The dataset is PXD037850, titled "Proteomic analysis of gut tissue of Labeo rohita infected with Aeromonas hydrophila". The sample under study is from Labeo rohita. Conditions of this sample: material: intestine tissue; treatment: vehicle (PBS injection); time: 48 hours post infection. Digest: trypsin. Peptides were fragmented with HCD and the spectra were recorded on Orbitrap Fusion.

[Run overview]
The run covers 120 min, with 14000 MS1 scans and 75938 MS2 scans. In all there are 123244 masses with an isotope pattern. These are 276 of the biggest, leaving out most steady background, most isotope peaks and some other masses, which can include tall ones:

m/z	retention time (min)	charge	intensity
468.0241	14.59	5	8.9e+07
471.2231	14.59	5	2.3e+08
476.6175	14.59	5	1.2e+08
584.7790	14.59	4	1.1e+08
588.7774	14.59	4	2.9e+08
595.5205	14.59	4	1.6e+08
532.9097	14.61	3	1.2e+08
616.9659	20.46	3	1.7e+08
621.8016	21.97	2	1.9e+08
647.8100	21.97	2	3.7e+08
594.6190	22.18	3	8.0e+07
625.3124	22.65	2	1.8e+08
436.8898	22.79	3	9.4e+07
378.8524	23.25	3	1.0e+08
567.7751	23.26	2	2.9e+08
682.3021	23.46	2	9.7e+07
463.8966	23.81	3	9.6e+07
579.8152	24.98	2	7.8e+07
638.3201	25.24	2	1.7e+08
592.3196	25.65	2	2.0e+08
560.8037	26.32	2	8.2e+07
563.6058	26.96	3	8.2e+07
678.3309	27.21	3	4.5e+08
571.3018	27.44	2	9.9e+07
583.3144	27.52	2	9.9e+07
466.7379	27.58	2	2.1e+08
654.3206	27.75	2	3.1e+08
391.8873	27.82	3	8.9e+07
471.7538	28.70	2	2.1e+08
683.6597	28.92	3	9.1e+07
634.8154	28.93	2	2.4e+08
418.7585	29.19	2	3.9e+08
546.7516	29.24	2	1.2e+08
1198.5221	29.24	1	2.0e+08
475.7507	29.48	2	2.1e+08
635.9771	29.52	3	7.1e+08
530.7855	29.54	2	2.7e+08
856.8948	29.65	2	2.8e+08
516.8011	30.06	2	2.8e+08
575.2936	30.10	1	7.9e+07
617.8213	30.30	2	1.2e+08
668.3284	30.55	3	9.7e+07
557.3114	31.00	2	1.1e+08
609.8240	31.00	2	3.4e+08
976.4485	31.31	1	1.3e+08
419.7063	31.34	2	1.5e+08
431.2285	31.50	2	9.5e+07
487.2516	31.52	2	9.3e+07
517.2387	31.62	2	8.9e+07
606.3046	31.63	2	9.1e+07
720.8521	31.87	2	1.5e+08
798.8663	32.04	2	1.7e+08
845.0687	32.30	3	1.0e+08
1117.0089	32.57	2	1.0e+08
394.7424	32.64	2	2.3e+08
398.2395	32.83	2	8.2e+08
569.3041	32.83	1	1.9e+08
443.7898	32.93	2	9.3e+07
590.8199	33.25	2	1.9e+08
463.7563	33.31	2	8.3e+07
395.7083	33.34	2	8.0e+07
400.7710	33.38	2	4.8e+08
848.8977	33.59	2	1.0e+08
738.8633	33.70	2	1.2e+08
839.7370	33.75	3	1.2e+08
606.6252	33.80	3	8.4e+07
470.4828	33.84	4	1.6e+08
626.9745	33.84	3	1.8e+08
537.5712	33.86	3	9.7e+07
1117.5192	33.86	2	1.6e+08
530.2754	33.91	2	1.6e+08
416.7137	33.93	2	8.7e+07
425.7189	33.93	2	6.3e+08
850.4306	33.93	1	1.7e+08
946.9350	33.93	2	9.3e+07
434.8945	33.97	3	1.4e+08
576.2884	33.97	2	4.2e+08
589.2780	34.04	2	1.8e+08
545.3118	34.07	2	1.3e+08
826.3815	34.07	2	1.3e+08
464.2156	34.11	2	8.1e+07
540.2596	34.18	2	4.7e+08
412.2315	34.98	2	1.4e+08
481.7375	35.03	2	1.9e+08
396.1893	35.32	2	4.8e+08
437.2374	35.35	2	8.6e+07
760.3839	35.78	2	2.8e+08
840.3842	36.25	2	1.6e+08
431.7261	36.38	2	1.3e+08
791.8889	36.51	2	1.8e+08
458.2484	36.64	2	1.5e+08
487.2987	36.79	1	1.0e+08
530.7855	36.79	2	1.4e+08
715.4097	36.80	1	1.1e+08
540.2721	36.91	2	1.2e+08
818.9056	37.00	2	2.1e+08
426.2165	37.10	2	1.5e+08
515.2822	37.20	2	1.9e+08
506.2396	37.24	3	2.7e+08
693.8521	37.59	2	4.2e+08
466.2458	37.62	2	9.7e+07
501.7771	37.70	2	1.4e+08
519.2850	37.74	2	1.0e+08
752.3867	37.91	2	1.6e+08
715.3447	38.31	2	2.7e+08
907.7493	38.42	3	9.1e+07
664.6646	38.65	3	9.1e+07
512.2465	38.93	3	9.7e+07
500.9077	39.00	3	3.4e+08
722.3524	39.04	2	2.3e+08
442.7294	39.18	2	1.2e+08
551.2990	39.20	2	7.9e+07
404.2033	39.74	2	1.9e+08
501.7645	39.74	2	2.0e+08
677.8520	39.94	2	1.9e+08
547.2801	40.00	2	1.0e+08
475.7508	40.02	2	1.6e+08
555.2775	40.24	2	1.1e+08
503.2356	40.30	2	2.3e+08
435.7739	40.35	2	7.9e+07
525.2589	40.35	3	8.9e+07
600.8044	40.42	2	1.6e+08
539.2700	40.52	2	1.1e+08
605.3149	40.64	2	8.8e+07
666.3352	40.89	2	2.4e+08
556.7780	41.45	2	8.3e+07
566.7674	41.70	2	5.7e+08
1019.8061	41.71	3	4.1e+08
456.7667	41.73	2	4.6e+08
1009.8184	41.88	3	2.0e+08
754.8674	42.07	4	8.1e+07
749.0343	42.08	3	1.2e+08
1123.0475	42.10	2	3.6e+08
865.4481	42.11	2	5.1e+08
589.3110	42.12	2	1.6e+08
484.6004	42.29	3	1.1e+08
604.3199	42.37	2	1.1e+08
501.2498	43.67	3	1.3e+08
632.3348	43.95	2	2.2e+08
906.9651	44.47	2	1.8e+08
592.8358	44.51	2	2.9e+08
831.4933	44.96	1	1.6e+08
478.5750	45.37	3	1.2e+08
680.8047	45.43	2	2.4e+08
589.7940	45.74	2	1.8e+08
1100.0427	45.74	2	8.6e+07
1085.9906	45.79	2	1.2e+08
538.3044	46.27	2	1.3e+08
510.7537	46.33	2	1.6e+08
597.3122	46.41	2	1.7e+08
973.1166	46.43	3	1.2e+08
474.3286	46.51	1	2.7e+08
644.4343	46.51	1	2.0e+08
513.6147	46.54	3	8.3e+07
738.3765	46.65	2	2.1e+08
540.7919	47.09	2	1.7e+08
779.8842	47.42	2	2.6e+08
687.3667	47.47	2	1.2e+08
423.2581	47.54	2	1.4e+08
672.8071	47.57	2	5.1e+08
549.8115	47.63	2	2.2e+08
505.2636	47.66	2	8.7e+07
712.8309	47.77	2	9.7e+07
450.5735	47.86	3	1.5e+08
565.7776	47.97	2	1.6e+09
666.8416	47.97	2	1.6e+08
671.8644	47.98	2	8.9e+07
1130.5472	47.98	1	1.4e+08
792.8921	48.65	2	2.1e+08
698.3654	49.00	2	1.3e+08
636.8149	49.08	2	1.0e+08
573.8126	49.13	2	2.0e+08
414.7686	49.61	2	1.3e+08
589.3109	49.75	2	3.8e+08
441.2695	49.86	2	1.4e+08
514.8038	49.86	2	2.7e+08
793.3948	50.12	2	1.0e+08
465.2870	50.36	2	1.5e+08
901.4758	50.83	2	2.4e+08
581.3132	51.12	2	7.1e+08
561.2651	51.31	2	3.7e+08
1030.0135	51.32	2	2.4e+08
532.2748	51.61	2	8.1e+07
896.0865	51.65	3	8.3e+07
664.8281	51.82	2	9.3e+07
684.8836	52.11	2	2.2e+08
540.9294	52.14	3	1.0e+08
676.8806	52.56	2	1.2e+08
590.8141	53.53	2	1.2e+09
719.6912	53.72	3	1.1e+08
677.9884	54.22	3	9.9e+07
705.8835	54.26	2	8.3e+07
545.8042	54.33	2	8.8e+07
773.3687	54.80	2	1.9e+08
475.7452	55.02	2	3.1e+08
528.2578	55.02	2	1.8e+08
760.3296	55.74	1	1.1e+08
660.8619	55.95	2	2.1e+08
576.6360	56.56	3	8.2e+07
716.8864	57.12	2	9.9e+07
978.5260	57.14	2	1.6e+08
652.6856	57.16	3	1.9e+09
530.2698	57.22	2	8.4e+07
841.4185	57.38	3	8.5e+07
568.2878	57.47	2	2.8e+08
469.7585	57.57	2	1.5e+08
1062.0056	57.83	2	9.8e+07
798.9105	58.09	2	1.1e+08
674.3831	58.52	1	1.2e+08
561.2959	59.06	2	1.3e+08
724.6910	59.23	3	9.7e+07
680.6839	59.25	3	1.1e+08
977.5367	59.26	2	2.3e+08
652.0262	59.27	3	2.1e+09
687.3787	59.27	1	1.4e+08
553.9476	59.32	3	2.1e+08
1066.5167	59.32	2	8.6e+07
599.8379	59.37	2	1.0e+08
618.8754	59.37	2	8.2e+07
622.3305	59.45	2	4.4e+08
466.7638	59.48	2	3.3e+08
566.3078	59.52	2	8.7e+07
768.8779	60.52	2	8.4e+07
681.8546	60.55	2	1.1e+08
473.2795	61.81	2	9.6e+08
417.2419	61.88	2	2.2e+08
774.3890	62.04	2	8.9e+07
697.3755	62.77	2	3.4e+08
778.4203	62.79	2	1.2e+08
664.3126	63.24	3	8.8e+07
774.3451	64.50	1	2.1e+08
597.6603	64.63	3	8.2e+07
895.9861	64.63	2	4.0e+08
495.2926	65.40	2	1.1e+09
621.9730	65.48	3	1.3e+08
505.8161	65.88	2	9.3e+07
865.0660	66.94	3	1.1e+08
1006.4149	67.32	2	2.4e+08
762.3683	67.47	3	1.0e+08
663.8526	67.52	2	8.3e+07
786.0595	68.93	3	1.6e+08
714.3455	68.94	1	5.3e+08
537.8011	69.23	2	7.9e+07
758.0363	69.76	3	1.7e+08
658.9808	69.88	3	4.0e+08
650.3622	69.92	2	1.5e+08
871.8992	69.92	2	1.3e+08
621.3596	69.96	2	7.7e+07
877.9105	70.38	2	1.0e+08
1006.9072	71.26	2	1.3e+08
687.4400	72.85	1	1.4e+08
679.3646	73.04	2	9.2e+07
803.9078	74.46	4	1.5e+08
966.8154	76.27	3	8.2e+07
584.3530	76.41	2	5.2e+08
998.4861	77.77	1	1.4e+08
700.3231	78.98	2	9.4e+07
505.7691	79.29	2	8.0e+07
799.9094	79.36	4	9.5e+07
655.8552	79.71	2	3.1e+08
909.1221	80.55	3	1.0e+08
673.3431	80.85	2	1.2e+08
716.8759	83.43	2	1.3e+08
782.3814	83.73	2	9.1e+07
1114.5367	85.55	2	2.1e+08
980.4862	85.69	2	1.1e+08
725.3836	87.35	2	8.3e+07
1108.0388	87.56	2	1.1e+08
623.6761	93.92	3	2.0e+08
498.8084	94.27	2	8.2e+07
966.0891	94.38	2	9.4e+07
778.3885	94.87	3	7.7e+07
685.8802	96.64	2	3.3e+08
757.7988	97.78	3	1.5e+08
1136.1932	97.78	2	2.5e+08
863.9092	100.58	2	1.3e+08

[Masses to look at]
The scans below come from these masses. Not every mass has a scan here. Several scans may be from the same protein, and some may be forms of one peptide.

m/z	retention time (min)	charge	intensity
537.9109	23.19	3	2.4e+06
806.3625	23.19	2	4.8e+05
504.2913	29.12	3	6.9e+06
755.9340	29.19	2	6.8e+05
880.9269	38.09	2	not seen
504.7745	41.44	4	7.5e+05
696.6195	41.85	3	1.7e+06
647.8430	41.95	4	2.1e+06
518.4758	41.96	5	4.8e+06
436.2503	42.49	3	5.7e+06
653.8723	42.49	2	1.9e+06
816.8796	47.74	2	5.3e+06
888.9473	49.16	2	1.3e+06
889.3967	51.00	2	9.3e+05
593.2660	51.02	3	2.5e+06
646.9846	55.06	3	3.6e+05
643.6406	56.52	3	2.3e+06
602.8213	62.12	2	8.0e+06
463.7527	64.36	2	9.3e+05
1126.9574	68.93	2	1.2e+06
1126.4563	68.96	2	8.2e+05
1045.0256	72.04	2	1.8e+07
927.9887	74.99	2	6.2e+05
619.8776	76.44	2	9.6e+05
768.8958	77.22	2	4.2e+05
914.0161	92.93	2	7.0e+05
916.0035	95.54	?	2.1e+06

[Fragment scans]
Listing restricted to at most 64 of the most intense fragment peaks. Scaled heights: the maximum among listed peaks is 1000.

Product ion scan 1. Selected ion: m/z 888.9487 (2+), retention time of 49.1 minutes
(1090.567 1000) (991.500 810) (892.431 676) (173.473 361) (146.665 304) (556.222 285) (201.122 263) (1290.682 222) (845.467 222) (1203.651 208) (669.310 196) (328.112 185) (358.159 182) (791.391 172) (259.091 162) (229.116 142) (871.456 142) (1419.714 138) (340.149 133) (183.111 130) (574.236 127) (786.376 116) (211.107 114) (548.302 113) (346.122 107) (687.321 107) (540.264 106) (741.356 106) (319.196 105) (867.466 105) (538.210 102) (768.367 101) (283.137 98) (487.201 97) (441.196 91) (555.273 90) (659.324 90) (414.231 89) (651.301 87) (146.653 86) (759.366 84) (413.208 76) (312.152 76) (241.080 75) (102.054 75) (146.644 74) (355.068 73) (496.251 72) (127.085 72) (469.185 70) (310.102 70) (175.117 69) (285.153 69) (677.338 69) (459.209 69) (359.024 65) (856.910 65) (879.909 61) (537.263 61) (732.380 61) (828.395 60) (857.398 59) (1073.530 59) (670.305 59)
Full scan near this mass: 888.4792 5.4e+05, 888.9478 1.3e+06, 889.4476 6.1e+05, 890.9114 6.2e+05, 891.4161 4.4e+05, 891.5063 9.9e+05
Annotation: 319.20 = y3 +TAK, 548.30 = y5 +TQ, 677.34 = y6 +E, 791.39 = y7 +N, 892.43 = y8 +T, 991.50 = y9 +V, 496.25 = y9(2+), 1090.57 = y10 +V, 1203.65 = y11 +I, 1290.68 = y12 +S, 1419.71 = y13 +E, 229.12 = b2 +EV, 358.16 = b3 +E, 487.20 = b4 +E, 574.24 = b5 +S, 687.32 = b6 +I, 786.38 = b7 +V, 659.32 = y6-18, 1073.53 = y10-17, 211.11 = b2-18, 340.15 = b3-18, 469.19 = b4-18, 556.22 = b5-18, 669.31 = b6-18, 768.37 = b7-18, 102.05 = a1, 201.12 = a2, 459.21 = a4, 241.08 = int. EE-18, 259.09 = int. EE, 328.11 = int. EES-18, 346.12 = int. EES, 414.23 = int. VVTN
Leading candidate: EVEESIVVTNETQTAK
ID confidence: firm
Protein: F-actin-capping protein subunit alpha (ROHU_014044, A0A498MN53)

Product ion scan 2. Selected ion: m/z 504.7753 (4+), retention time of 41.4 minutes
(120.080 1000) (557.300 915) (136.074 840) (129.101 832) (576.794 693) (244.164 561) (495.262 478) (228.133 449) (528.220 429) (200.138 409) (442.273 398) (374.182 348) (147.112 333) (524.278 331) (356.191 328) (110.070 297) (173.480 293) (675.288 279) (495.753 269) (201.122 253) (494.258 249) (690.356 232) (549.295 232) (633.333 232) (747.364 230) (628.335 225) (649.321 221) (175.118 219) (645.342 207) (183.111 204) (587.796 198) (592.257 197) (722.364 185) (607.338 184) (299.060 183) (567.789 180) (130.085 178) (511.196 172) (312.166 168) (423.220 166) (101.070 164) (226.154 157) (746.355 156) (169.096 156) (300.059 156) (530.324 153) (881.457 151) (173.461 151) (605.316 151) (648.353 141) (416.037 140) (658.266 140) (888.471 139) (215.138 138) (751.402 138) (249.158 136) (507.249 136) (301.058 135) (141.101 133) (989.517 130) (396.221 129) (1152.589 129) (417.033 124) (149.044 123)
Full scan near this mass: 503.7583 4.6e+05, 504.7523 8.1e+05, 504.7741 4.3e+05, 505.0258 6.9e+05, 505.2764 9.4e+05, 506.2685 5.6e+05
Annotation: 147.11 = y1 +K, 244.16 = y2 +P, 530.32 = y5 +TGK, 888.47 = y8 +DKD, 989.52 = y9 +T, 495.26 = y9(2+), 1152.59 = y10 +Y, 576.79 = y10(2+), 633.33 = y11(2+) +I, 690.36 = y12(2+) +N, 228.13 = b2 +LN, 356.19 = b3 +Q, 524.28 = b5 +PA, 751.40 = b7 +IN, 129.10 = y1-18, 130.09 = y1-17, 226.15 = y2-18, 567.79 = y10-18(2+), 507.25 = b5-17, 200.14 = a2, 396.22 = int. PAIN, 101.07 = Imm-Q, 136.07 = Imm-Y
Leading candidate: LNQPAINIYTDKDTGKPK
ID confidence: firm
Protein: EMI domain-containing 1-like isoform X2 (ROHU_016474, A0A498NJN8)

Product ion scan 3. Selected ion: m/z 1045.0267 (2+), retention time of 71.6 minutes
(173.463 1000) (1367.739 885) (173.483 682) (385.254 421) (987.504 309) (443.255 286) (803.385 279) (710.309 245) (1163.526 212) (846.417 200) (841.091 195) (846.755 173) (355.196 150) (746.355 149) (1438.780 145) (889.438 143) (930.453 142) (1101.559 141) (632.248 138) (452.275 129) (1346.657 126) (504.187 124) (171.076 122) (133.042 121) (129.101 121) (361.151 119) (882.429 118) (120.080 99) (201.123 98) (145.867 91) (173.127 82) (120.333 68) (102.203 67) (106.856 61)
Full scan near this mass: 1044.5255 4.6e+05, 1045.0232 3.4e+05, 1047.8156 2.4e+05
Annotation: 443.26 = y4, 746.36 = y7 +SSE, 803.39 = y8 +G, 987.50 = y10 +AI, 1367.74 = y14, 1438.78 = y15 +A, 201.12 = b2 +TV, 361.15 = b3 +C(+57.02), 129.10 = y1-18, 632.25 = b6-18, 173.13 = a2, 133.04 = Imm-C(cam)
Leading candidate: TVC(+57.02)SMAAPGLIAIGSSEPAQK selected as M+1
ID confidence: good
Protein: N(G),N(G)-dimethylarginine dimethylaminohydrolase 1 (ROHU_029844, A0A498M2T9)

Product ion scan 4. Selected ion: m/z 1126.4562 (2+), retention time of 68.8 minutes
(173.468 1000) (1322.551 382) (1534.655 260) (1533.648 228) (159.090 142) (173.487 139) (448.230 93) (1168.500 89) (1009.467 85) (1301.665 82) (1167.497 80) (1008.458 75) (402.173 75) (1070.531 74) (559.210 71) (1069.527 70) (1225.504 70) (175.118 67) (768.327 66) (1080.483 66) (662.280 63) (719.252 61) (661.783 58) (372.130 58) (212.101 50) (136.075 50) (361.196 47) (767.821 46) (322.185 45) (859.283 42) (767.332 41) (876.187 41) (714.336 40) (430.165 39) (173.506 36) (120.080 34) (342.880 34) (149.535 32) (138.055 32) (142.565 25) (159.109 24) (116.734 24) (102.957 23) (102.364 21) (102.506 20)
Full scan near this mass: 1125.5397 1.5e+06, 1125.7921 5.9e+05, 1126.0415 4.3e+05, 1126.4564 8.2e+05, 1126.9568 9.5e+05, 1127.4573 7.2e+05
Annotation: 175.12 = y1 +R, 361.20 = y2 +W, 448.23 = y3 +S, 1008.46 = y8, 1168.50 = y9 +C(+57.02), 1225.50 = y10 +G, 1322.55 = y11 +P, 661.78 = y11(2+), 1533.65 = y13 +PN, 767.33 = y13(2+), 430.17 = b4, 559.21 = b5 +E, 719.25 = b6 +C(+57.02), 402.17 = a4, 372.13 = int. C(+57.02)PN, 120.08 = Imm-F, 159.09 = Imm-W, 662.28 = y11(2+) M+1, 1009.47 = y8 M+1, 1534.66 = y13 M+1
Leading candidate: AGDWEC(+57.02)PNPGC(+57.02)GNQNFSWR
ID confidence: firm
Protein: EMI domain-containing 1-like isoform X2 (ROHU_016474, A0A498NJN8)

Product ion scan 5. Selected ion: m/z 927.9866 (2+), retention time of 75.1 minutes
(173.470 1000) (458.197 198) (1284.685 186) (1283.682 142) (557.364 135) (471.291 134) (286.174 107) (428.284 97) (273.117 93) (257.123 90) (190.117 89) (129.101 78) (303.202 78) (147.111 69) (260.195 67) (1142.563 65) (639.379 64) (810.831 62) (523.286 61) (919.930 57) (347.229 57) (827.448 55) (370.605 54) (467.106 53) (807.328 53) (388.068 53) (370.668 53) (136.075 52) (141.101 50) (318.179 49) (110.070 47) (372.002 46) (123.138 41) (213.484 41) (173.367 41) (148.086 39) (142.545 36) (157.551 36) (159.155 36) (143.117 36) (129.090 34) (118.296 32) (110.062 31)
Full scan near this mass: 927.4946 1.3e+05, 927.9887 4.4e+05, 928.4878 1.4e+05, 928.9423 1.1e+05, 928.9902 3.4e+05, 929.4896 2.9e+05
Annotation: no assignments
Leading candidate: none found

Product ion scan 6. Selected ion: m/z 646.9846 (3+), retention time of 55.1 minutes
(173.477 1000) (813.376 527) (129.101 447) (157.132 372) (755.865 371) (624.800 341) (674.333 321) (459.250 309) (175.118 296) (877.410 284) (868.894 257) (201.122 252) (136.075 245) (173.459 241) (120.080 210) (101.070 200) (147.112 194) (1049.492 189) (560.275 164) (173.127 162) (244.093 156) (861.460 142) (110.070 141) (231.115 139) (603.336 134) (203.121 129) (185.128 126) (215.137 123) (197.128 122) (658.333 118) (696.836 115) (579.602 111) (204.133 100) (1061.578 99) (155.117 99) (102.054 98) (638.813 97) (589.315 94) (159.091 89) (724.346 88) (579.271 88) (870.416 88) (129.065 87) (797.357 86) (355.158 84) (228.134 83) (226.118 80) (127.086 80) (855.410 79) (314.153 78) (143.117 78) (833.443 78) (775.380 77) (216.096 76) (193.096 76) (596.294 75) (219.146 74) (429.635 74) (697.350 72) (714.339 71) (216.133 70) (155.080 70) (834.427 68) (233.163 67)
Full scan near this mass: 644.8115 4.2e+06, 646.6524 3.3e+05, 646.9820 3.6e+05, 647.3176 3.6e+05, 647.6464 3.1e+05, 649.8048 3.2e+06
Annotation: 175.12 = y1 +R, 459.25 = y8(2+), 560.28 = y10(2+) +SD, 624.80 = y11(2+) +E, 674.33 = y12(2+) +V, 755.87 = y13(2+) +Y, 813.38 = y14(2+) +D, 877.41 = y15(2+) +Q, 185.13 = b2 +AL, 868.89 = y15-17(2+), 157.13 = a2, 101.07 = Imm-Q, 102.05 = Imm-E, 136.08 = Imm-Y
Leading candidate: ALQDYVESDGTRPMVTR selected as M+1
ID confidence: firm
Protein: PDZ and LIM domain protein 3 (H4Q32_020788, A0ABQ8M1J3)

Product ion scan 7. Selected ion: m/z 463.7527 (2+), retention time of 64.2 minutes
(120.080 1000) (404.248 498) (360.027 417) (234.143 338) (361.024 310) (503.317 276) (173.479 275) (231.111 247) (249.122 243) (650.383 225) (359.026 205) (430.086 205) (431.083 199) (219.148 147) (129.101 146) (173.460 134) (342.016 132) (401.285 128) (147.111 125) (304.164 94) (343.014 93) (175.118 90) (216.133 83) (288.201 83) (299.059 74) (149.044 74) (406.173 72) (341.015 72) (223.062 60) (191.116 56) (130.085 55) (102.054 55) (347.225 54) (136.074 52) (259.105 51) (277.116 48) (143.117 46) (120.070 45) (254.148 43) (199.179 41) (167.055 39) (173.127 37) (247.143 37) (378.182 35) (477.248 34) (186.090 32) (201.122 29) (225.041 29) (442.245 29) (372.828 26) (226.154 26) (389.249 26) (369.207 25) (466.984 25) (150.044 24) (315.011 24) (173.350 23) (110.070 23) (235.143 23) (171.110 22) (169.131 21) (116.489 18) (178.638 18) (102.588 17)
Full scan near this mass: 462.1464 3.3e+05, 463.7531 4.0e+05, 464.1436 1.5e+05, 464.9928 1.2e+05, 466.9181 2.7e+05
Annotation: 147.11 = y1 +K, 234.14 = y2 +S, 347.23 = y3 +I, 404.25 = y4 +G, 503.32 = y5 +V, 650.38 = y6 +F, 277.12 = b2 +EF, 129.10 = y1-18, 130.09 = y1-17, 216.13 = y2-18, 259.11 = b2-18, 406.17 = b3-18, 102.05 = a1, 249.12 = a2, 143.12 = int. GI-28, 171.11 = int. GI, 173.13 = int. IS-28, 201.12 = int. IS, 219.15 = int. FV-28, 247.14 = int. FV, 304.16 = int. FVG, 120.08 = Imm-F
Leading candidate: EFFVGISK
ID confidence: tentative
Alternatives: EFFVGLSK (tentative)
Mass alone cannot separate the I and L versions.
Protein: N(G),N(G)-dimethylarginine dimethylaminohydrolase 1 (ROHU_029844, A0A498M2T9)

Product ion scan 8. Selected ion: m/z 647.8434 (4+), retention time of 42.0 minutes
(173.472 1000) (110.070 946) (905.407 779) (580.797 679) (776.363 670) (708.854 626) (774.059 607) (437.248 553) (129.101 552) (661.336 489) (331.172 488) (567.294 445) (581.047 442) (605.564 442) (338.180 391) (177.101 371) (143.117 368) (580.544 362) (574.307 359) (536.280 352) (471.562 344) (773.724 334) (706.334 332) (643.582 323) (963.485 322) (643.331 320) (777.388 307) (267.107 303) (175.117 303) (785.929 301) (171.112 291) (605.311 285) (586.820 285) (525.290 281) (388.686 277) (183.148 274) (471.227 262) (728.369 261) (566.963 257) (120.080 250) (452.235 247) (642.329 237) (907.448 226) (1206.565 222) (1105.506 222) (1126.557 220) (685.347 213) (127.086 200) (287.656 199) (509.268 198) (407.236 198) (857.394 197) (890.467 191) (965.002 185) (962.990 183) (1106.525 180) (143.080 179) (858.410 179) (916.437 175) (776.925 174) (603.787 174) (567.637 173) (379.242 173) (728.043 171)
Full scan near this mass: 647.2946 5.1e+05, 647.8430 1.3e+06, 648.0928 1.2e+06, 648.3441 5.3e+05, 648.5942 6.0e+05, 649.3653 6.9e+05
Annotation: 175.12 = y1 +R, 338.18 = y2 +Y, 437.25 = y3 +V, 574.31 = y4 +H, 287.66 = y4(2+), 661.34 = y5 +S, 331.17 = y5(2+), 776.36 = y6 +D, 388.69 = y6(2+), 905.41 = y7 +E, 1206.57 = y10 +TSI, 603.79 = y10(2+), 708.85 = y12(2+) +PL, 566.96 = y15(3+) +GPK, 962.99 = y17(2+) +PE, 642.33 = y17(3+), 728.04 = y19(3+) +EK, 773.72 = y20(3+) +H, 580.54 = y20(4+), 605.31 = y21(4+) +V, 171.11 = b2 +GL, 407.24 = b4 +VH, 536.28 = b5 +E, 890.47 = b8 +KPE, 586.82 = b11(2+) +GPK, 785.93 = b15(2+), 776.93 = b15-18(2+), 143.12 = a2, 379.24 = a4, 643.58 = p-17(4+), 267.11 = int. HE, 509.27 = int. PEGPK, 110.07 = Imm-H, 567.29 = y15(3+) M+1, 580.80 = y20(4+) M+1, 581.05 = y20(4+) M+2, 605.56 = y21(4+) M+1, 774.06 = y20(3+) M+1, 963.49 = y17(2+) M+1
Leading candidate: GLVHEKPEGPKPLTSIEDSHVYR
ID confidence: firm
Protein: a variant or close relative of PDZ and LIM domain protein 3 (H4Q32_020788, A0ABQ8M1J3)

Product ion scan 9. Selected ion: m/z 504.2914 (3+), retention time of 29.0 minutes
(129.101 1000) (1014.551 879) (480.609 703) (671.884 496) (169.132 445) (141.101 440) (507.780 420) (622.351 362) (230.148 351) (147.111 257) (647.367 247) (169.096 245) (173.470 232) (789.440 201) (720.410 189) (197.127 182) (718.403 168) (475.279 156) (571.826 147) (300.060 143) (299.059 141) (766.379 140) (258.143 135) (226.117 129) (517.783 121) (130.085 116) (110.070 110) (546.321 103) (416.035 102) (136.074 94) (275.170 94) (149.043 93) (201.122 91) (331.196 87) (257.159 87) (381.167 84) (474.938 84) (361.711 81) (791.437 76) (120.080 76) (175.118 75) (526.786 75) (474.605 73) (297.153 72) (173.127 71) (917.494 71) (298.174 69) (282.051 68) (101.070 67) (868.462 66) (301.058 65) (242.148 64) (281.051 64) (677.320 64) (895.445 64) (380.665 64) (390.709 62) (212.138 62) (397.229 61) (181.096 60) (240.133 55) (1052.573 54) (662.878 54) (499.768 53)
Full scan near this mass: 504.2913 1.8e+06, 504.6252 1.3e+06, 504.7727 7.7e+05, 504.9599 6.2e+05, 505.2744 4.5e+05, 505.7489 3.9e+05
Annotation: 147.11 = y1 +K, 275.17 = y2 +Q, 475.28 = y4 +SL, 546.32 = y5 +A, 647.37 = y6 +T, 718.40 = y7 +A, 789.44 = y8 +A, 917.49 = y9 +Q, 1014.55 = y10 +P, 507.78 = y10(2+), 571.83 = y11(2+) +K, 622.35 = y12(2+) +T, 671.88 = y13(2+) +V, 720.41 = y14(2+) +P, 480.61 = y14(3+), 169.10 = b2 +AP, 361.71 = b7(2+), 397.23 = b8(2+) +A, 129.10 = y1-18, 130.09 = y1-17, 257.16 = y2-18, 258.14 = y2-17, 662.88 = y13-18(2+), 141.10 = a2, 169.13 = int. PV-28, 173.13 = int. VT-28, 197.13 = int. PV, 201.12 = int. VT, 212.14 = int. TK-18, 226.12 = int. PQ, 230.15 = int. TK, 242.15 = int. LQ, 297.15 = int. PQA, 298.17 = int. PVT, 101.07 = Imm-Q
Leading candidate: APVTKPQAATASLQK
ID confidence: firm
Protein: PDZ and LIM domain protein 3 (H4Q32_020788, A0ABQ8M1J3)

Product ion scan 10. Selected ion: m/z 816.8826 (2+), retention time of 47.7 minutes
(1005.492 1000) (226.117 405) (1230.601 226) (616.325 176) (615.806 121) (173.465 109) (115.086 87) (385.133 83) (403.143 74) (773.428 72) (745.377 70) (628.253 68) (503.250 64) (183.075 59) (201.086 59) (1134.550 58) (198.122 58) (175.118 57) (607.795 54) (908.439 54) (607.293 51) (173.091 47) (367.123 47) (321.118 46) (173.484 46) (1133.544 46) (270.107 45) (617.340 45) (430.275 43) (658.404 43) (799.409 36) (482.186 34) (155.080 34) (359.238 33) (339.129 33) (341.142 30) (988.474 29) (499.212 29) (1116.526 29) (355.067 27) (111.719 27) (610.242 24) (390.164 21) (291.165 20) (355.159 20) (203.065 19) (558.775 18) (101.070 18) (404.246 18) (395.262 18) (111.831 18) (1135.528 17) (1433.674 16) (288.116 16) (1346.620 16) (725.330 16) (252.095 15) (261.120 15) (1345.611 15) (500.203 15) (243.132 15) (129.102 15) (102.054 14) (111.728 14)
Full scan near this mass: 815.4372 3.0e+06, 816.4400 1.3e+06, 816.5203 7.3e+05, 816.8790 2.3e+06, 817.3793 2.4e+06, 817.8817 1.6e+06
Annotation: 175.12 = y1 +R, 359.24 = y3 +AL, 430.28 = y4 +A, 745.38 = y7 +EGE, 908.44 = y8 +Y, 1005.49 = y9 +P, 503.25 = y9(2+), 1133.54 = y10 +Q, 1230.60 = y11 +P, 615.81 = y11(2+), 201.09 = b2 +EA, 288.12 = b3 +S, 403.14 = b4 +D, 628.25 = b6 +PQ, 988.47 = y9-17, 1116.53 = y10-17, 607.29 = y11-17(2+), 183.08 = b2-18, 270.11 = b3-18, 385.13 = b4-18, 482.19 = b5-18, 610.24 = b6-18, 102.05 = a1, 173.09 = a2, 198.12 = int. PQ-28, 203.07 = int. SD, 226.12 = int. PQ, 261.12 = int. PY, 341.14 = int. DPQ, 390.16 = int. PYE, 101.07 = Imm-Q, 607.80 = y11-17(2+) M+1, 1134.55 = y10 M+1
Leading candidate: EASDPQPYEGEAALR
ID confidence: firm
Protein: F-actin-capping protein subunit alpha (ROHU_014044, A0A498MN53)

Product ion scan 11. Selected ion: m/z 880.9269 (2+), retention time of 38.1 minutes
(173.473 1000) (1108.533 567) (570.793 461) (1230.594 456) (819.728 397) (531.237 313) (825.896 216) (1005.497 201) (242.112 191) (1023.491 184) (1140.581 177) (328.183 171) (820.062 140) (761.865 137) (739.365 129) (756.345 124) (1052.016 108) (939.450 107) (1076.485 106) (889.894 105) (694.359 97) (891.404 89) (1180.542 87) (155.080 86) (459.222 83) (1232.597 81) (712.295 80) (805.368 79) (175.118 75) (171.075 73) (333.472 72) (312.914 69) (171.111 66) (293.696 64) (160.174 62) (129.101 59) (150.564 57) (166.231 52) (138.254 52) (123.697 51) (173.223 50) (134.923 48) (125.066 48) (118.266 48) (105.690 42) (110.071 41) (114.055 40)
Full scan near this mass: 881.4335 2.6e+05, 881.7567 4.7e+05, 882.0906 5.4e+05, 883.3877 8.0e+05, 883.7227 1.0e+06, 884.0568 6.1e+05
Compared with scan 10, this peptide measures about 128.09 Da heavier. Shared peaks include scan 10's y1, y9 and y11. Shifted by that mass: that scan's b4 to 531.24 (b5 here), b6 to 756.35 (b7 here).
Annotation: 175.12 = y1 +R, 1005.50 = y9, 1230.59 = y11 +PQ, 531.24 = b5, 756.35 = b7 +PQ, 891.40 = y8-17
Leading candidate: KEASDPQPYEGEAALR
ID confidence: tentative
Protein: F-actin-capping protein subunit alpha (ROHU_014044, A0A498MN53), if the peptide is right

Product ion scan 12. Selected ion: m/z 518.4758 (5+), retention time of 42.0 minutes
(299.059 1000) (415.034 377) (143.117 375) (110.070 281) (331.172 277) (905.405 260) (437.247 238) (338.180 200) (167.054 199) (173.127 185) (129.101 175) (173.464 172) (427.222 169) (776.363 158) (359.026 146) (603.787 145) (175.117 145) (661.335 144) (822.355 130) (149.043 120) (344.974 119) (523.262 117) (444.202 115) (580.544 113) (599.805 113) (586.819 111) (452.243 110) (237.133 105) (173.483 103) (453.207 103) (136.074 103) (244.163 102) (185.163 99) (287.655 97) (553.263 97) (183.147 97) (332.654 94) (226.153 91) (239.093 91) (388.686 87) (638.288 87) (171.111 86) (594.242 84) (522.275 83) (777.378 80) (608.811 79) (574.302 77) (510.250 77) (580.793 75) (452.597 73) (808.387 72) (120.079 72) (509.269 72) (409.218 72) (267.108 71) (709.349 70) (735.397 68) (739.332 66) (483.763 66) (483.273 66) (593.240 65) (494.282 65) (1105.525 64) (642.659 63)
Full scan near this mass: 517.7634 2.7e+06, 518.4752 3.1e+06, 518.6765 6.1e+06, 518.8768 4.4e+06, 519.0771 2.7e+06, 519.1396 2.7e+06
The same neutral mass as scan 8, in a different charge state and at about the same time. Recurring here: scan 8's y4, y4(2+), y5, y5(2+), y6, y6(2+), y7 and y10(2+).
Annotation: 175.12 = y1 +R, 338.18 = y2 +Y, 437.25 = y3 +V, 574.30 = y4 +H, 287.66 = y4(2+), 661.34 = y5 +S, 331.17 = y5(2+), 776.36 = y6 +D, 388.69 = y6(2+), 905.41 = y7 +E, 453.21 = y7(2+), 1105.53 = y9 +SI, 553.26 = y9(2+), 603.79 = y10(2+) +T, 171.11 = b2 +GL, 586.82 = b11(2+), 444.20 = y7-18(2+), 143.12 = a2, 509.27 = int. PEGPK, 110.07 = Imm-H, 136.07 = Imm-Y
Leading candidate: GLVHEKPEGPKPLTSIEDSHVYR
ID confidence: firm
Protein: a variant or close relative of PDZ and LIM domain protein 3 (H4Q32_020788, A0ABQ8M1J3)
Apparently also in the isolation window: RHEVPPHIYSITDNAYR, charge 4, m/z 517.76; its peaks: 409.22 = y3, 522.28 = b4, 523.26 = y4, 638.29 = y5, 739.33 = y6

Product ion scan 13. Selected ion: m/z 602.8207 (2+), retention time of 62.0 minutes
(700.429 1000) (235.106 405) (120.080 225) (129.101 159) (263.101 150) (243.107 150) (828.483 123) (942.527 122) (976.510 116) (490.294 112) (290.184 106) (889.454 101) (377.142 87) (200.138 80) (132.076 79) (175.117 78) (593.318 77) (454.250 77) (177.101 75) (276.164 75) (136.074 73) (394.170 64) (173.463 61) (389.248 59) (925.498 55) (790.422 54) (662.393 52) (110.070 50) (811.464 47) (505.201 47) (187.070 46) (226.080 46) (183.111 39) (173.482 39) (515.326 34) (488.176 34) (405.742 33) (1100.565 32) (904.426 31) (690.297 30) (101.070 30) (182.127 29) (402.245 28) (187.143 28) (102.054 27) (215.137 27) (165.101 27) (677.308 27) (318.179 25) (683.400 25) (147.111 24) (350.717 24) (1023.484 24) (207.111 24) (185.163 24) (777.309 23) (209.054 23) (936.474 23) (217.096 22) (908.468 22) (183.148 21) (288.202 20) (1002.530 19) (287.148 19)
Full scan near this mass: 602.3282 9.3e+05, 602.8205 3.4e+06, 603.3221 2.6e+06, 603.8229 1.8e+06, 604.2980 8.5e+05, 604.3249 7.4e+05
Annotation: 175.12 = y1 +R, 276.16 = y2 +T, 389.25 = y3 +I, 490.29 = y4 +T, 700.43 = y6 +PL, 350.72 = y6(2+), 828.48 = y7 +Q, 942.53 = y8 +N, 263.10 = b2 +DF, 377.14 = b3 +N, 505.20 = b4 +Q, 683.40 = y6-17, 811.46 = y7-17, 405.74 = y7-18(2+), 925.50 = y8-17, 488.18 = b4-17, 235.11 = a2, 187.14 = int. LT-28, 215.14 = int. LT, 243.11 = int. NQ, 101.07 = Imm-Q, 120.08 = Imm-F
Leading candidate: DFNQPLTITR
ID confidence: firm
Protein: PDZ and LIM domain protein 3 (H4Q32_020788, A0ABQ8M1J3)
Apparently also in the isolation window: QVGEQFLNIR, charge 2, m/z 602.33; its peaks: 288.20 = y2, 402.25 = y3, 515.33 = y4, 662.39 = y5, 976.51 = y8

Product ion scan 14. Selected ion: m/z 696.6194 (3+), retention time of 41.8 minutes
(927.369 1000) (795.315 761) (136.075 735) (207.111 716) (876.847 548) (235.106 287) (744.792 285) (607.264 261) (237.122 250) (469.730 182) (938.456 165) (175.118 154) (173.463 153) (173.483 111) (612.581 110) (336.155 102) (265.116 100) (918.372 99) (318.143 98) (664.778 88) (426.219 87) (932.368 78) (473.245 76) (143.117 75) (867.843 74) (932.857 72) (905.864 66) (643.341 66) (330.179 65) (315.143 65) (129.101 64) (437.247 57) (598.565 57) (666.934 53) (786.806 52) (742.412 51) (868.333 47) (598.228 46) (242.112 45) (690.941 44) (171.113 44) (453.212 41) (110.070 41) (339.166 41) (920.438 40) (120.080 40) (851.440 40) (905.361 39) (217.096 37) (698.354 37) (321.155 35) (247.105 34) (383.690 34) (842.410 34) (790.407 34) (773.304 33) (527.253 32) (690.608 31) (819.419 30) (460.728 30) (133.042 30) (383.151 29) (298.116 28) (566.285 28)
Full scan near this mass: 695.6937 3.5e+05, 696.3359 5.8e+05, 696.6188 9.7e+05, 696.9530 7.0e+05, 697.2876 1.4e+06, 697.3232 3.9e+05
Annotation: 175.12 = y1 +R, 437.25 = y3 +VY, 566.29 = y4 +E, 851.44 = y6 +RE, 426.22 = y6(2+), 527.25 = y8(2+) +SD, 607.26 = y9(2+) +C(+57.02), 664.78 = y10(2+) +D, 744.79 = y11(2+) +C(+57.02), 795.32 = y12(2+) +T, 876.85 = y13(2+) +Y, 927.37 = y14(2+) +T, 235.11 = b2 +AY, 336.16 = b3 +T, 321.16 = y2-17, 339.17 = y5-18(2+), 786.81 = y12-17(2+), 867.84 = y13-18(2+), 868.33 = y13-17(2+), 918.37 = y14-18(2+), 217.10 = b2-18, 318.14 = b3-18, 207.11 = a2, 690.61 = p-18(3+), 690.94 = p-17(3+), 237.12 = int. YT-28, 247.11 = int. YT-18, 265.12 = int. YT, 133.04 = Imm-C(cam), 136.08 = Imm-Y
Leading candidate: AYTYTC(+57.02)DC(+57.02)SDREEVYR
ID confidence: firm
Protein: Epidermal retinol dehydrogenase 2 (H4Q32_001100, A0ABQ8MHE2)

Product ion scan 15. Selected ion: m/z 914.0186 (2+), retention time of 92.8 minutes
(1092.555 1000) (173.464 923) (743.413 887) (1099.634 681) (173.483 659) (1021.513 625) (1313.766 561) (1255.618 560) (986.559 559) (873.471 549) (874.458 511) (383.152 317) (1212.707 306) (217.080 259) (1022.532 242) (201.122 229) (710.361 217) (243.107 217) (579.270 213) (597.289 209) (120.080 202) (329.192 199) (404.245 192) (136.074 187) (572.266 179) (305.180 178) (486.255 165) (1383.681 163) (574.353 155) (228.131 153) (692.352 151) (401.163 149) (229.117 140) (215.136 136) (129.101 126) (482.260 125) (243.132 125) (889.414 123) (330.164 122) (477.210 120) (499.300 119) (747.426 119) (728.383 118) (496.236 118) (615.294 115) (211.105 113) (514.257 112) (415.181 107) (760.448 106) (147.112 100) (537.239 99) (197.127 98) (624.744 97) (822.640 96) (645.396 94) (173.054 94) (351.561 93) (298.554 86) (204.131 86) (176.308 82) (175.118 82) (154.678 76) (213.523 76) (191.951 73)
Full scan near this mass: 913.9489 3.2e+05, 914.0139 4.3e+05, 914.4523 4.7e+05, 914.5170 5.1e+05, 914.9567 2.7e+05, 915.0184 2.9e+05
Annotation: 147.11 = y1 +K, 204.13 = y2 +G, 305.18 = y3 +T, 404.25 = y4 +V, 574.35 = y6 +GI, 645.40 = y7 +A, 873.47 = y9 +NN, 986.56 = y10 +I, 1099.63 = y11 +L, 1212.71 = y12 +I, 1313.77 = y13 +T, 229.12 = b2 +EV, 401.16 = b4 +GD, 615.29 = b6 +IT, 728.38 = b7 +I, 129.10 = y1-18, 211.11 = b2-18, 383.15 = b4-18, 496.24 = b5-18, 597.29 = b6-18, 710.36 = b7-18, 201.12 = a2, 243.11 = int. NAG, 330.16 = int. DIT
Leading candidate: EVGDITILINNAGIVTGK
ID confidence: firm
Protein: Epidermal retinol dehydrogenase 2 (H4Q32_001100, A0ABQ8MHE2)

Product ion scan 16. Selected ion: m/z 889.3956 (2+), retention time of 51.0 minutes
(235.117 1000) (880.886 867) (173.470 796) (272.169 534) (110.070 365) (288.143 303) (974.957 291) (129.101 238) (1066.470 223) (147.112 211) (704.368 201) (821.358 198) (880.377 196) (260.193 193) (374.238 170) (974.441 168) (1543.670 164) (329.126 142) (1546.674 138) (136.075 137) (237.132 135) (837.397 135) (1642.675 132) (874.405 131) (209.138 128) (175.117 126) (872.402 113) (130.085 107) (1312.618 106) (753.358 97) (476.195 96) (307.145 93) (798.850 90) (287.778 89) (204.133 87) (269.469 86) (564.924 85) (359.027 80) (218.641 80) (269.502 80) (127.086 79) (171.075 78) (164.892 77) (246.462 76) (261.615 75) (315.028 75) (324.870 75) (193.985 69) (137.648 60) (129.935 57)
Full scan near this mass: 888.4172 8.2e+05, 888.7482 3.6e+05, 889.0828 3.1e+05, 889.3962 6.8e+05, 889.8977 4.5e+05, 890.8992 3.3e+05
Annotation: 147.11 = y1 +K, 260.19 = y2 +L, 374.24 = y3 +N, 704.37 = y6 +C(+57.02)GL, 1066.47 = y9 +C(+57.02)SD, 1312.62 = y11 +FV, 1543.67 = y13 +AC(+57.02), 235.12 = b2 +HP, 129.10 = y1-18, 130.09 = y1-17, 288.14 = b3-18, 880.38 = p-18(2+), 880.89 = p-17(2+), 329.13 = int. PAC(+57.02), 476.20 = int. PAC(+57.02)F, 110.07 = Imm-H
Leading candidate: HPAC(+57.02)FVC(+57.02)SDC(+57.02)GLNLK
ID confidence: firm
Protein: PDZ and LIM domain protein 3 (H4Q32_020788, A0ABQ8M1J3)

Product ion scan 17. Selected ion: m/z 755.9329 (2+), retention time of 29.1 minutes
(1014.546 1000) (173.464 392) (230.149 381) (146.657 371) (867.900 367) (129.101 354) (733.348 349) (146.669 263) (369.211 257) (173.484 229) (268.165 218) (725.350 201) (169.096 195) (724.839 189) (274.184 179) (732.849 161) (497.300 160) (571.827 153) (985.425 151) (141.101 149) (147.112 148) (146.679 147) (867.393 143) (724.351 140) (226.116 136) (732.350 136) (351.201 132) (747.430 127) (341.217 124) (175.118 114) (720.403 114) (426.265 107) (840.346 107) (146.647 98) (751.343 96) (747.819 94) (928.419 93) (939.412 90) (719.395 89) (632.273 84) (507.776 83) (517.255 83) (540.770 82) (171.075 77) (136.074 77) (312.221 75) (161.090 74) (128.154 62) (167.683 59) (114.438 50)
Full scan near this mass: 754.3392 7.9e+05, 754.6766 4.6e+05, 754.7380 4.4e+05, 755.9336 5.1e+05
Same neutral mass as scan 9, at another charge and at about the same time. Recurring here: that scan's b2, y1, y10, y10(2+), y11(2+) and y14(2+).
Annotation: 147.11 = y1 +K, 1014.55 = y10, 507.78 = y10(2+), 571.83 = y11(2+) +K, 720.40 = y14(2+) +PVT, 169.10 = b2 +AP, 268.17 = b3 +V, 369.21 = b4 +T, 497.30 = b5 +K, 129.10 = y1-18, 351.20 = b4-18, 141.10 = a2, 341.22 = a4, 747.43 = p-17(2+), 426.27 = int. PVTK
Leading candidate: APVTKPQAATASLQK
ID confidence: good
Protein: PDZ and LIM domain protein 3 (H4Q32_020788, A0ABQ8M1J3)

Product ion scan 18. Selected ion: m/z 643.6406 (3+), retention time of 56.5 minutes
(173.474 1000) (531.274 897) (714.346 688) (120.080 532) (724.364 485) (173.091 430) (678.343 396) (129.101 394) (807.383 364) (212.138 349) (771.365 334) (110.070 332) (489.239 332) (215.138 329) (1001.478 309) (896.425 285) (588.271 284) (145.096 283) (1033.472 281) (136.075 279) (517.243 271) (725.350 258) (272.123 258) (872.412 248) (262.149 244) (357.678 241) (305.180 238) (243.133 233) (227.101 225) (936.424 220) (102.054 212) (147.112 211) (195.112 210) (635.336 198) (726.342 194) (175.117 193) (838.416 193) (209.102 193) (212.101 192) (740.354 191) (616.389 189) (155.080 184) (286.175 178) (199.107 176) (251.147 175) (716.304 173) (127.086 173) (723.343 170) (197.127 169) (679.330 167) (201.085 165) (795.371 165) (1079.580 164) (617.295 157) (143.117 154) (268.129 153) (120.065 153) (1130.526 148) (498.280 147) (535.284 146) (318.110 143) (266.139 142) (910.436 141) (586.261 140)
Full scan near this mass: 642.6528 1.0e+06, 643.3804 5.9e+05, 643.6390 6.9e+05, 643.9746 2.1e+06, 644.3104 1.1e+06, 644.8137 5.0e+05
Annotation: 147.11 = y1 +K, 305.18 = y3 +SA, 531.27 = y5 +PE, 266.14 = y5(2+), 678.34 = y6 +F, 807.38 = y7 +E, 936.42 = y8 +E, 1033.47 = y9 +P, 517.24 = y9(2+), 716.30 = y12(2+) +HC(+57.02)T, 272.12 = b3 +GDV, 795.37 = b7, 896.43 = b8 +T, 129.10 = y1-18, 209.10 = y4-17(2+), 102.05 = Imm-E, 110.07 = Imm-H, 120.08 = Imm-F
Leading candidate: GDVLLHC(+57.02)TPEEFPESAK
ID confidence: firm
Protein: N(G),N(G)-dimethylarginine dimethylaminohydrolase 1 (ROHU_029844, A0A498M2T9)

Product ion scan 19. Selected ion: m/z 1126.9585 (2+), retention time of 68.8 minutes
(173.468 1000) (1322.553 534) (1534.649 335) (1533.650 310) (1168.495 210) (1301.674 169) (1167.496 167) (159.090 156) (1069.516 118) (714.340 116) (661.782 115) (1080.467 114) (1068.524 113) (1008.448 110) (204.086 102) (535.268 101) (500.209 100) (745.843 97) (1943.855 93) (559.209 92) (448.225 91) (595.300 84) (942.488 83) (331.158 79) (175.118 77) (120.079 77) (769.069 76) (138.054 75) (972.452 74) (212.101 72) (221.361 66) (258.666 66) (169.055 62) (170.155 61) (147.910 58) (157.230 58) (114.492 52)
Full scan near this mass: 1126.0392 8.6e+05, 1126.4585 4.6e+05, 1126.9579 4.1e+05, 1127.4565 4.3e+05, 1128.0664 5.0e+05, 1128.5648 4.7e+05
Annotation: 175.12 = y1 +R, 448.23 = y3 +SW, 595.30 = y4 +F, 1008.45 = y8, 1168.50 = y9 +C(+57.02), 1322.55 = y11 +PG, 661.78 = y11(2+), 1533.65 = y13 +PN, 559.21 = b5, 120.08 = Imm-F, 159.09 = Imm-W, 1534.65 = y13 M+1
Leading candidate: AGDWEC(+57.02)PNPGC(+57.02)GNQNFSWR selected as M+1
ID confidence: good
Protein: EMI domain-containing 1-like isoform X2 (ROHU_016474, A0A498NJN8)

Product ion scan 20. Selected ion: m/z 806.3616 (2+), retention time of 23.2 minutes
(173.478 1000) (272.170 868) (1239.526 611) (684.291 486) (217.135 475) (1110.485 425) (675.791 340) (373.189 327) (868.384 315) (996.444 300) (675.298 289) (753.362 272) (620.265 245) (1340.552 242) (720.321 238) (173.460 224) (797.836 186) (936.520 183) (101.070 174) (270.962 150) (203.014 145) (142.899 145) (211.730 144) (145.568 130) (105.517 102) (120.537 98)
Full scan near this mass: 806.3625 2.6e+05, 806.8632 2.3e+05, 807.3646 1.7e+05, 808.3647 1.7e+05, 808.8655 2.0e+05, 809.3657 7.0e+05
Annotation: 272.17 = y2 +PR, 753.36 = y6, 868.38 = y7 +D, 996.44 = y8 +Q, 1110.49 = y9 +N, 1239.53 = y10 +E, 620.27 = y10(2+), 684.29 = y11(2+) +Q, 373.19 = b3 +MLQ, 1340.55 = b11, 675.30 = y11-18(2+), 675.79 = y11-17(2+), 217.14 = a2, 797.84 = p-17(2+), 101.07 = Imm-Q
Leading candidate: MLQENQDQSHEPR
ID confidence: firm
Protein: PDZ and LIM domain protein 3 (H4Q32_020788, A0ABQ8M1J3)

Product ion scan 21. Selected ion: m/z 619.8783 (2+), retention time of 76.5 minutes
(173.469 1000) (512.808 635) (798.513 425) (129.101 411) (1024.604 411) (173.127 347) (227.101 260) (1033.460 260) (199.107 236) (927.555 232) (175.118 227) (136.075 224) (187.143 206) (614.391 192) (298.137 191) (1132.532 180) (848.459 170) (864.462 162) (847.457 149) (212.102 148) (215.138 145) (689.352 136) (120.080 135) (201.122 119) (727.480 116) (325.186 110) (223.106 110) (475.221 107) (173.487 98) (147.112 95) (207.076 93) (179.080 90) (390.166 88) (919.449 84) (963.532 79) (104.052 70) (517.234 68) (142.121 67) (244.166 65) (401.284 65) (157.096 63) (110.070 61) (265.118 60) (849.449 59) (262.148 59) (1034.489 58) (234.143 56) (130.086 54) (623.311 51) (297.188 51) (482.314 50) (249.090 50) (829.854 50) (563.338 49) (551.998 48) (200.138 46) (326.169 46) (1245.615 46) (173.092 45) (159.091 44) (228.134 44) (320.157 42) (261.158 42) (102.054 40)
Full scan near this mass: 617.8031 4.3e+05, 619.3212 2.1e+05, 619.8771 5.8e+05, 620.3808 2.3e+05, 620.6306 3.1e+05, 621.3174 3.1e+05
Annotation: 175.12 = y1 +R, 401.28 = y3 +LI, 614.39 = y5 +NV, 727.48 = y6 +L, 798.51 = y7 +A, 927.56 = y8 +E, 1024.60 = y9 +P, 512.81 = y9(2+), 563.34 = y10(2+) +T, 215.14 = b2 +IT, 187.14 = a2, 298.14 = int. PEA, 102.05 = Imm-E
Leading candidate: ITPEALNVLIR
ID confidence: firm
Protein: Lon protease homolog, mitochondrial (LONP1, A0ABQ8LLI7)

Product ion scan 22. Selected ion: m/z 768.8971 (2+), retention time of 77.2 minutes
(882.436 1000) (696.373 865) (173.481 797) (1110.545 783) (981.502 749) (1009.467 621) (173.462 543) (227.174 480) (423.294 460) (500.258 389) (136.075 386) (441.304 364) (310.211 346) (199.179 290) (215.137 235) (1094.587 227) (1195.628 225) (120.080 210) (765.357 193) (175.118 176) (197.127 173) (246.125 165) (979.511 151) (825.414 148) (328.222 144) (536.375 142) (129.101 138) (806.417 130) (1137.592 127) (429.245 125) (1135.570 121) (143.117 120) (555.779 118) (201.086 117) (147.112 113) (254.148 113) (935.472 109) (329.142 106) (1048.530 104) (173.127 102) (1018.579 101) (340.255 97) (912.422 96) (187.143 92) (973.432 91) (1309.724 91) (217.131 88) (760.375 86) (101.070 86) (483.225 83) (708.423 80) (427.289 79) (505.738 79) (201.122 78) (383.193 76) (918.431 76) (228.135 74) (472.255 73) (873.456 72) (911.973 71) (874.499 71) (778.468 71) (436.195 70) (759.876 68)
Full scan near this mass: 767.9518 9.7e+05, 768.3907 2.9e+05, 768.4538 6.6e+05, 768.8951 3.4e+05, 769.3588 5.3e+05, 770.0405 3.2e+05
Annotation: 175.12 = y1 +R, 197.13 = b2 +VP, 310.21 = b3 +L, 423.29 = b4 +L, 708.42 = b7 +PTS, 760.38 = p-17(2+), 120.08 = Imm-F, 136.08 = Imm-Y
Leading candidate: VPLLPTSFYC(+57.02)SPR
ID confidence: tentative
Protein: Gypsy retrotransposon integrase-like protein 1 (H4Q32_009882, A0ABQ8MTP7), if the peptide is right
Apparently also in the isolation window: LLITIVGEPVPGGNR, charge 2, m/z 767.95; its peaks: 227.17 = b2, 340.26 = b3, 441.30 = b4, 500.26 = y5, 696.37 = y7, 825.41 = y8, 882.44 = y9, 981.50 = y10, 1094.59 = y11, 1195.63 = y12

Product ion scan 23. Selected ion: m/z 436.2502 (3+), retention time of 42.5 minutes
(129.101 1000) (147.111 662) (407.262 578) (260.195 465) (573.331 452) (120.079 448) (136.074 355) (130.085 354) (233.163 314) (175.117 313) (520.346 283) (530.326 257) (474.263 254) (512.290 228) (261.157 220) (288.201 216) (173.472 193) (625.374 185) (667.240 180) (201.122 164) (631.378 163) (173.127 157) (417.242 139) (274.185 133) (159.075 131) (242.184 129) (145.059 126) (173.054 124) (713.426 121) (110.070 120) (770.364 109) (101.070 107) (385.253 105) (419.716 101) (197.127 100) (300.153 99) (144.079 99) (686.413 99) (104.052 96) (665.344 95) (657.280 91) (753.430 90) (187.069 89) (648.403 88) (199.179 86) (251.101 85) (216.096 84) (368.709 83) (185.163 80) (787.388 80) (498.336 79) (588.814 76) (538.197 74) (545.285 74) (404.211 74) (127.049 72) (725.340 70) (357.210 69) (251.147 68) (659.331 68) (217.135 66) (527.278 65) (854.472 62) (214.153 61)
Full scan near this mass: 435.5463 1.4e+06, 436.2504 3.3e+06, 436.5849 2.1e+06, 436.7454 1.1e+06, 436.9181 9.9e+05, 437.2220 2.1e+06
Annotation: 147.11 = y1 +K, 260.20 = y2 +L, 407.26 = y3 +F, 520.35 = y4 +L, 648.40 = y5 +Q, 242.18 = b2 +IK, 357.21 = b3 +D, 545.29 = b5 +ST, 659.33 = b6 +N, 787.39 = b7 +Q, 129.10 = y1-18, 130.09 = y1-17, 631.38 = y5-17, 588.81 = y10-17(2+), 527.28 = b5-18, 770.36 = b7-17, 101.07 = Imm-Q, 120.08 = Imm-F
Leading candidate: IKDSTNQLFLK
ID confidence: firm
Protein: PDZ and LIM domain protein 3 (H4Q32_020788, A0ABQ8M1J3)

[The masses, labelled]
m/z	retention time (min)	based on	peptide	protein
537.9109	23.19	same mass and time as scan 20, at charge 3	MLQENQDQSHEPR	PDZ and LIM domain protein 3 (A0ABQ8M1J3)
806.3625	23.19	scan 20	MLQENQDQSHEPR	PDZ and LIM domain protein 3 (A0ABQ8M1J3)
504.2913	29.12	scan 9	APVTKPQAATASLQK	PDZ and LIM domain protein 3 (A0ABQ8M1J3)
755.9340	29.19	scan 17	APVTKPQAATASLQK	PDZ and LIM domain protein 3 (A0ABQ8M1J3)
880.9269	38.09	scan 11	KEASDPQPYEGEAALR (uncertain)	F-actin-capping protein subunit alpha (A0A498MN53), if the peptide is right
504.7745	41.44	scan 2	LNQPAINIYTDKDTGKPK	EMI domain-containing 1-like isoform X2 (A0A498NJN8)
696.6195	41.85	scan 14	AYTYTC(+57.02)DC(+57.02)SDREEVYR	Epidermal retinol dehydrogenase 2 (A0ABQ8MHE2)
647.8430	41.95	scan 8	GLVHEKPEGPKPLTSIEDSHVYR	a variant or close relative of PDZ and LIM domain protein 3 (A0ABQ8M1J3)
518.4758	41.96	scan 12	GLVHEKPEGPKPLTSIEDSHVYR	a variant or close relative of PDZ and LIM domain protein 3 (A0ABQ8M1J3)
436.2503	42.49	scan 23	IKDSTNQLFLK	PDZ and LIM domain protein 3 (A0ABQ8M1J3)
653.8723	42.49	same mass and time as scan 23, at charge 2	IKDSTNQLFLK	PDZ and LIM domain protein 3 (A0ABQ8M1J3)
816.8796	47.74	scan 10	EASDPQPYEGEAALR	F-actin-capping protein subunit alpha (A0A498MN53)
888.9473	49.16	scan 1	EVEESIVVTNETQTAK	F-actin-capping protein subunit alpha (A0A498MN53)
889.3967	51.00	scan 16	HPAC(+57.02)FVC(+57.02)SDC(+57.02)GLNLK	PDZ and LIM domain protein 3 (A0ABQ8M1J3)
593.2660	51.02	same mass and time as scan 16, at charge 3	HPAC(+57.02)FVC(+57.02)SDC(+57.02)GLNLK	PDZ and LIM domain protein 3 (A0ABQ8M1J3)
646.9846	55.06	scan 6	ALQDYVESDGTRPMVTR selected as M+1	PDZ and LIM domain protein 3 (A0ABQ8M1J3)
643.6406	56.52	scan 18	GDVLLHC(+57.02)TPEEFPESAK	N(G),N(G)-dimethylarginine dimethylaminohydrolase 1 (A0A498M2T9)
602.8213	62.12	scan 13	DFNQPLTITR	PDZ and LIM domain protein 3 (A0ABQ8M1J3)
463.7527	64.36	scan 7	EFFVGISK (I or L uncertain)	N(G),N(G)-dimethylarginine dimethylaminohydrolase 1 (A0A498M2T9)
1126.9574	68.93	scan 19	AGDWEC(+57.02)PNPGC(+57.02)GNQNFSWR selected as M+1	EMI domain-containing 1-like isoform X2 (A0A498NJN8)
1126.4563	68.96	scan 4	AGDWEC(+57.02)PNPGC(+57.02)GNQNFSWR	EMI domain-containing 1-like isoform X2 (A0A498NJN8)
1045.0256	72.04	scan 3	TVC(+57.02)SMAAPGLIAIGSSEPAQK selected as M+1	N(G),N(G)-dimethylarginine dimethylaminohydrolase 1 (A0A498M2T9)
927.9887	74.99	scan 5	no label	-
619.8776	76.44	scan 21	ITPEALNVLIR	LONP1
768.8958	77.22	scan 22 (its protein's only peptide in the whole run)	VPLLPTSFYC(+57.02)SPR (only a guess)	Gypsy retrotransposon integrase-like protein 1 (A0ABQ8MTP7), if the peptide is right (rests on one peptide)
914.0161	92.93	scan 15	EVGDITILINNAGIVTGK	Epidermal retinol dehydrogenase 2 (A0ABQ8MHE2)
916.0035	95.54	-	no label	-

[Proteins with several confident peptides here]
- Scans 1 and 10: 2 peptides of F-actin-capping protein subunit alpha (ROHU_014044, A0A498MN53). These scans cover residues 91-105 and 198-213 of its 273 residues. Scan 11 may belong here too.
- Scans 2, 4 and 19: 2 peptides of EMI domain-containing 1-like isoform X2 (ROHU_016474, A0A498NJN8). These scans cover residues 731-748 and 841-859 of its 965 residues.
- Scans 3, 7 and 18: 3 peptides of N(G),N(G)-dimethylarginine dimethylaminohydrolase 1 (ROHU_029844, A0A498M2T9). These scans cover residues 61-68, 100-120 and 155-171 of its 209 residues.
- Scans 6, 8, 9, 12, 13, 16, 17, 20 and 23: 7 peptides of PDZ and LIM domain protein 3 (H4Q32_020788, A0ABQ8M1J3) or of its close relatives.
- Scans 14 and 15: 2 peptides of Epidermal retinol dehydrogenase 2 (H4Q32_001100, A0ABQ8MHE2). These scans cover residues 99-114 and 122-139 of its 317 residues.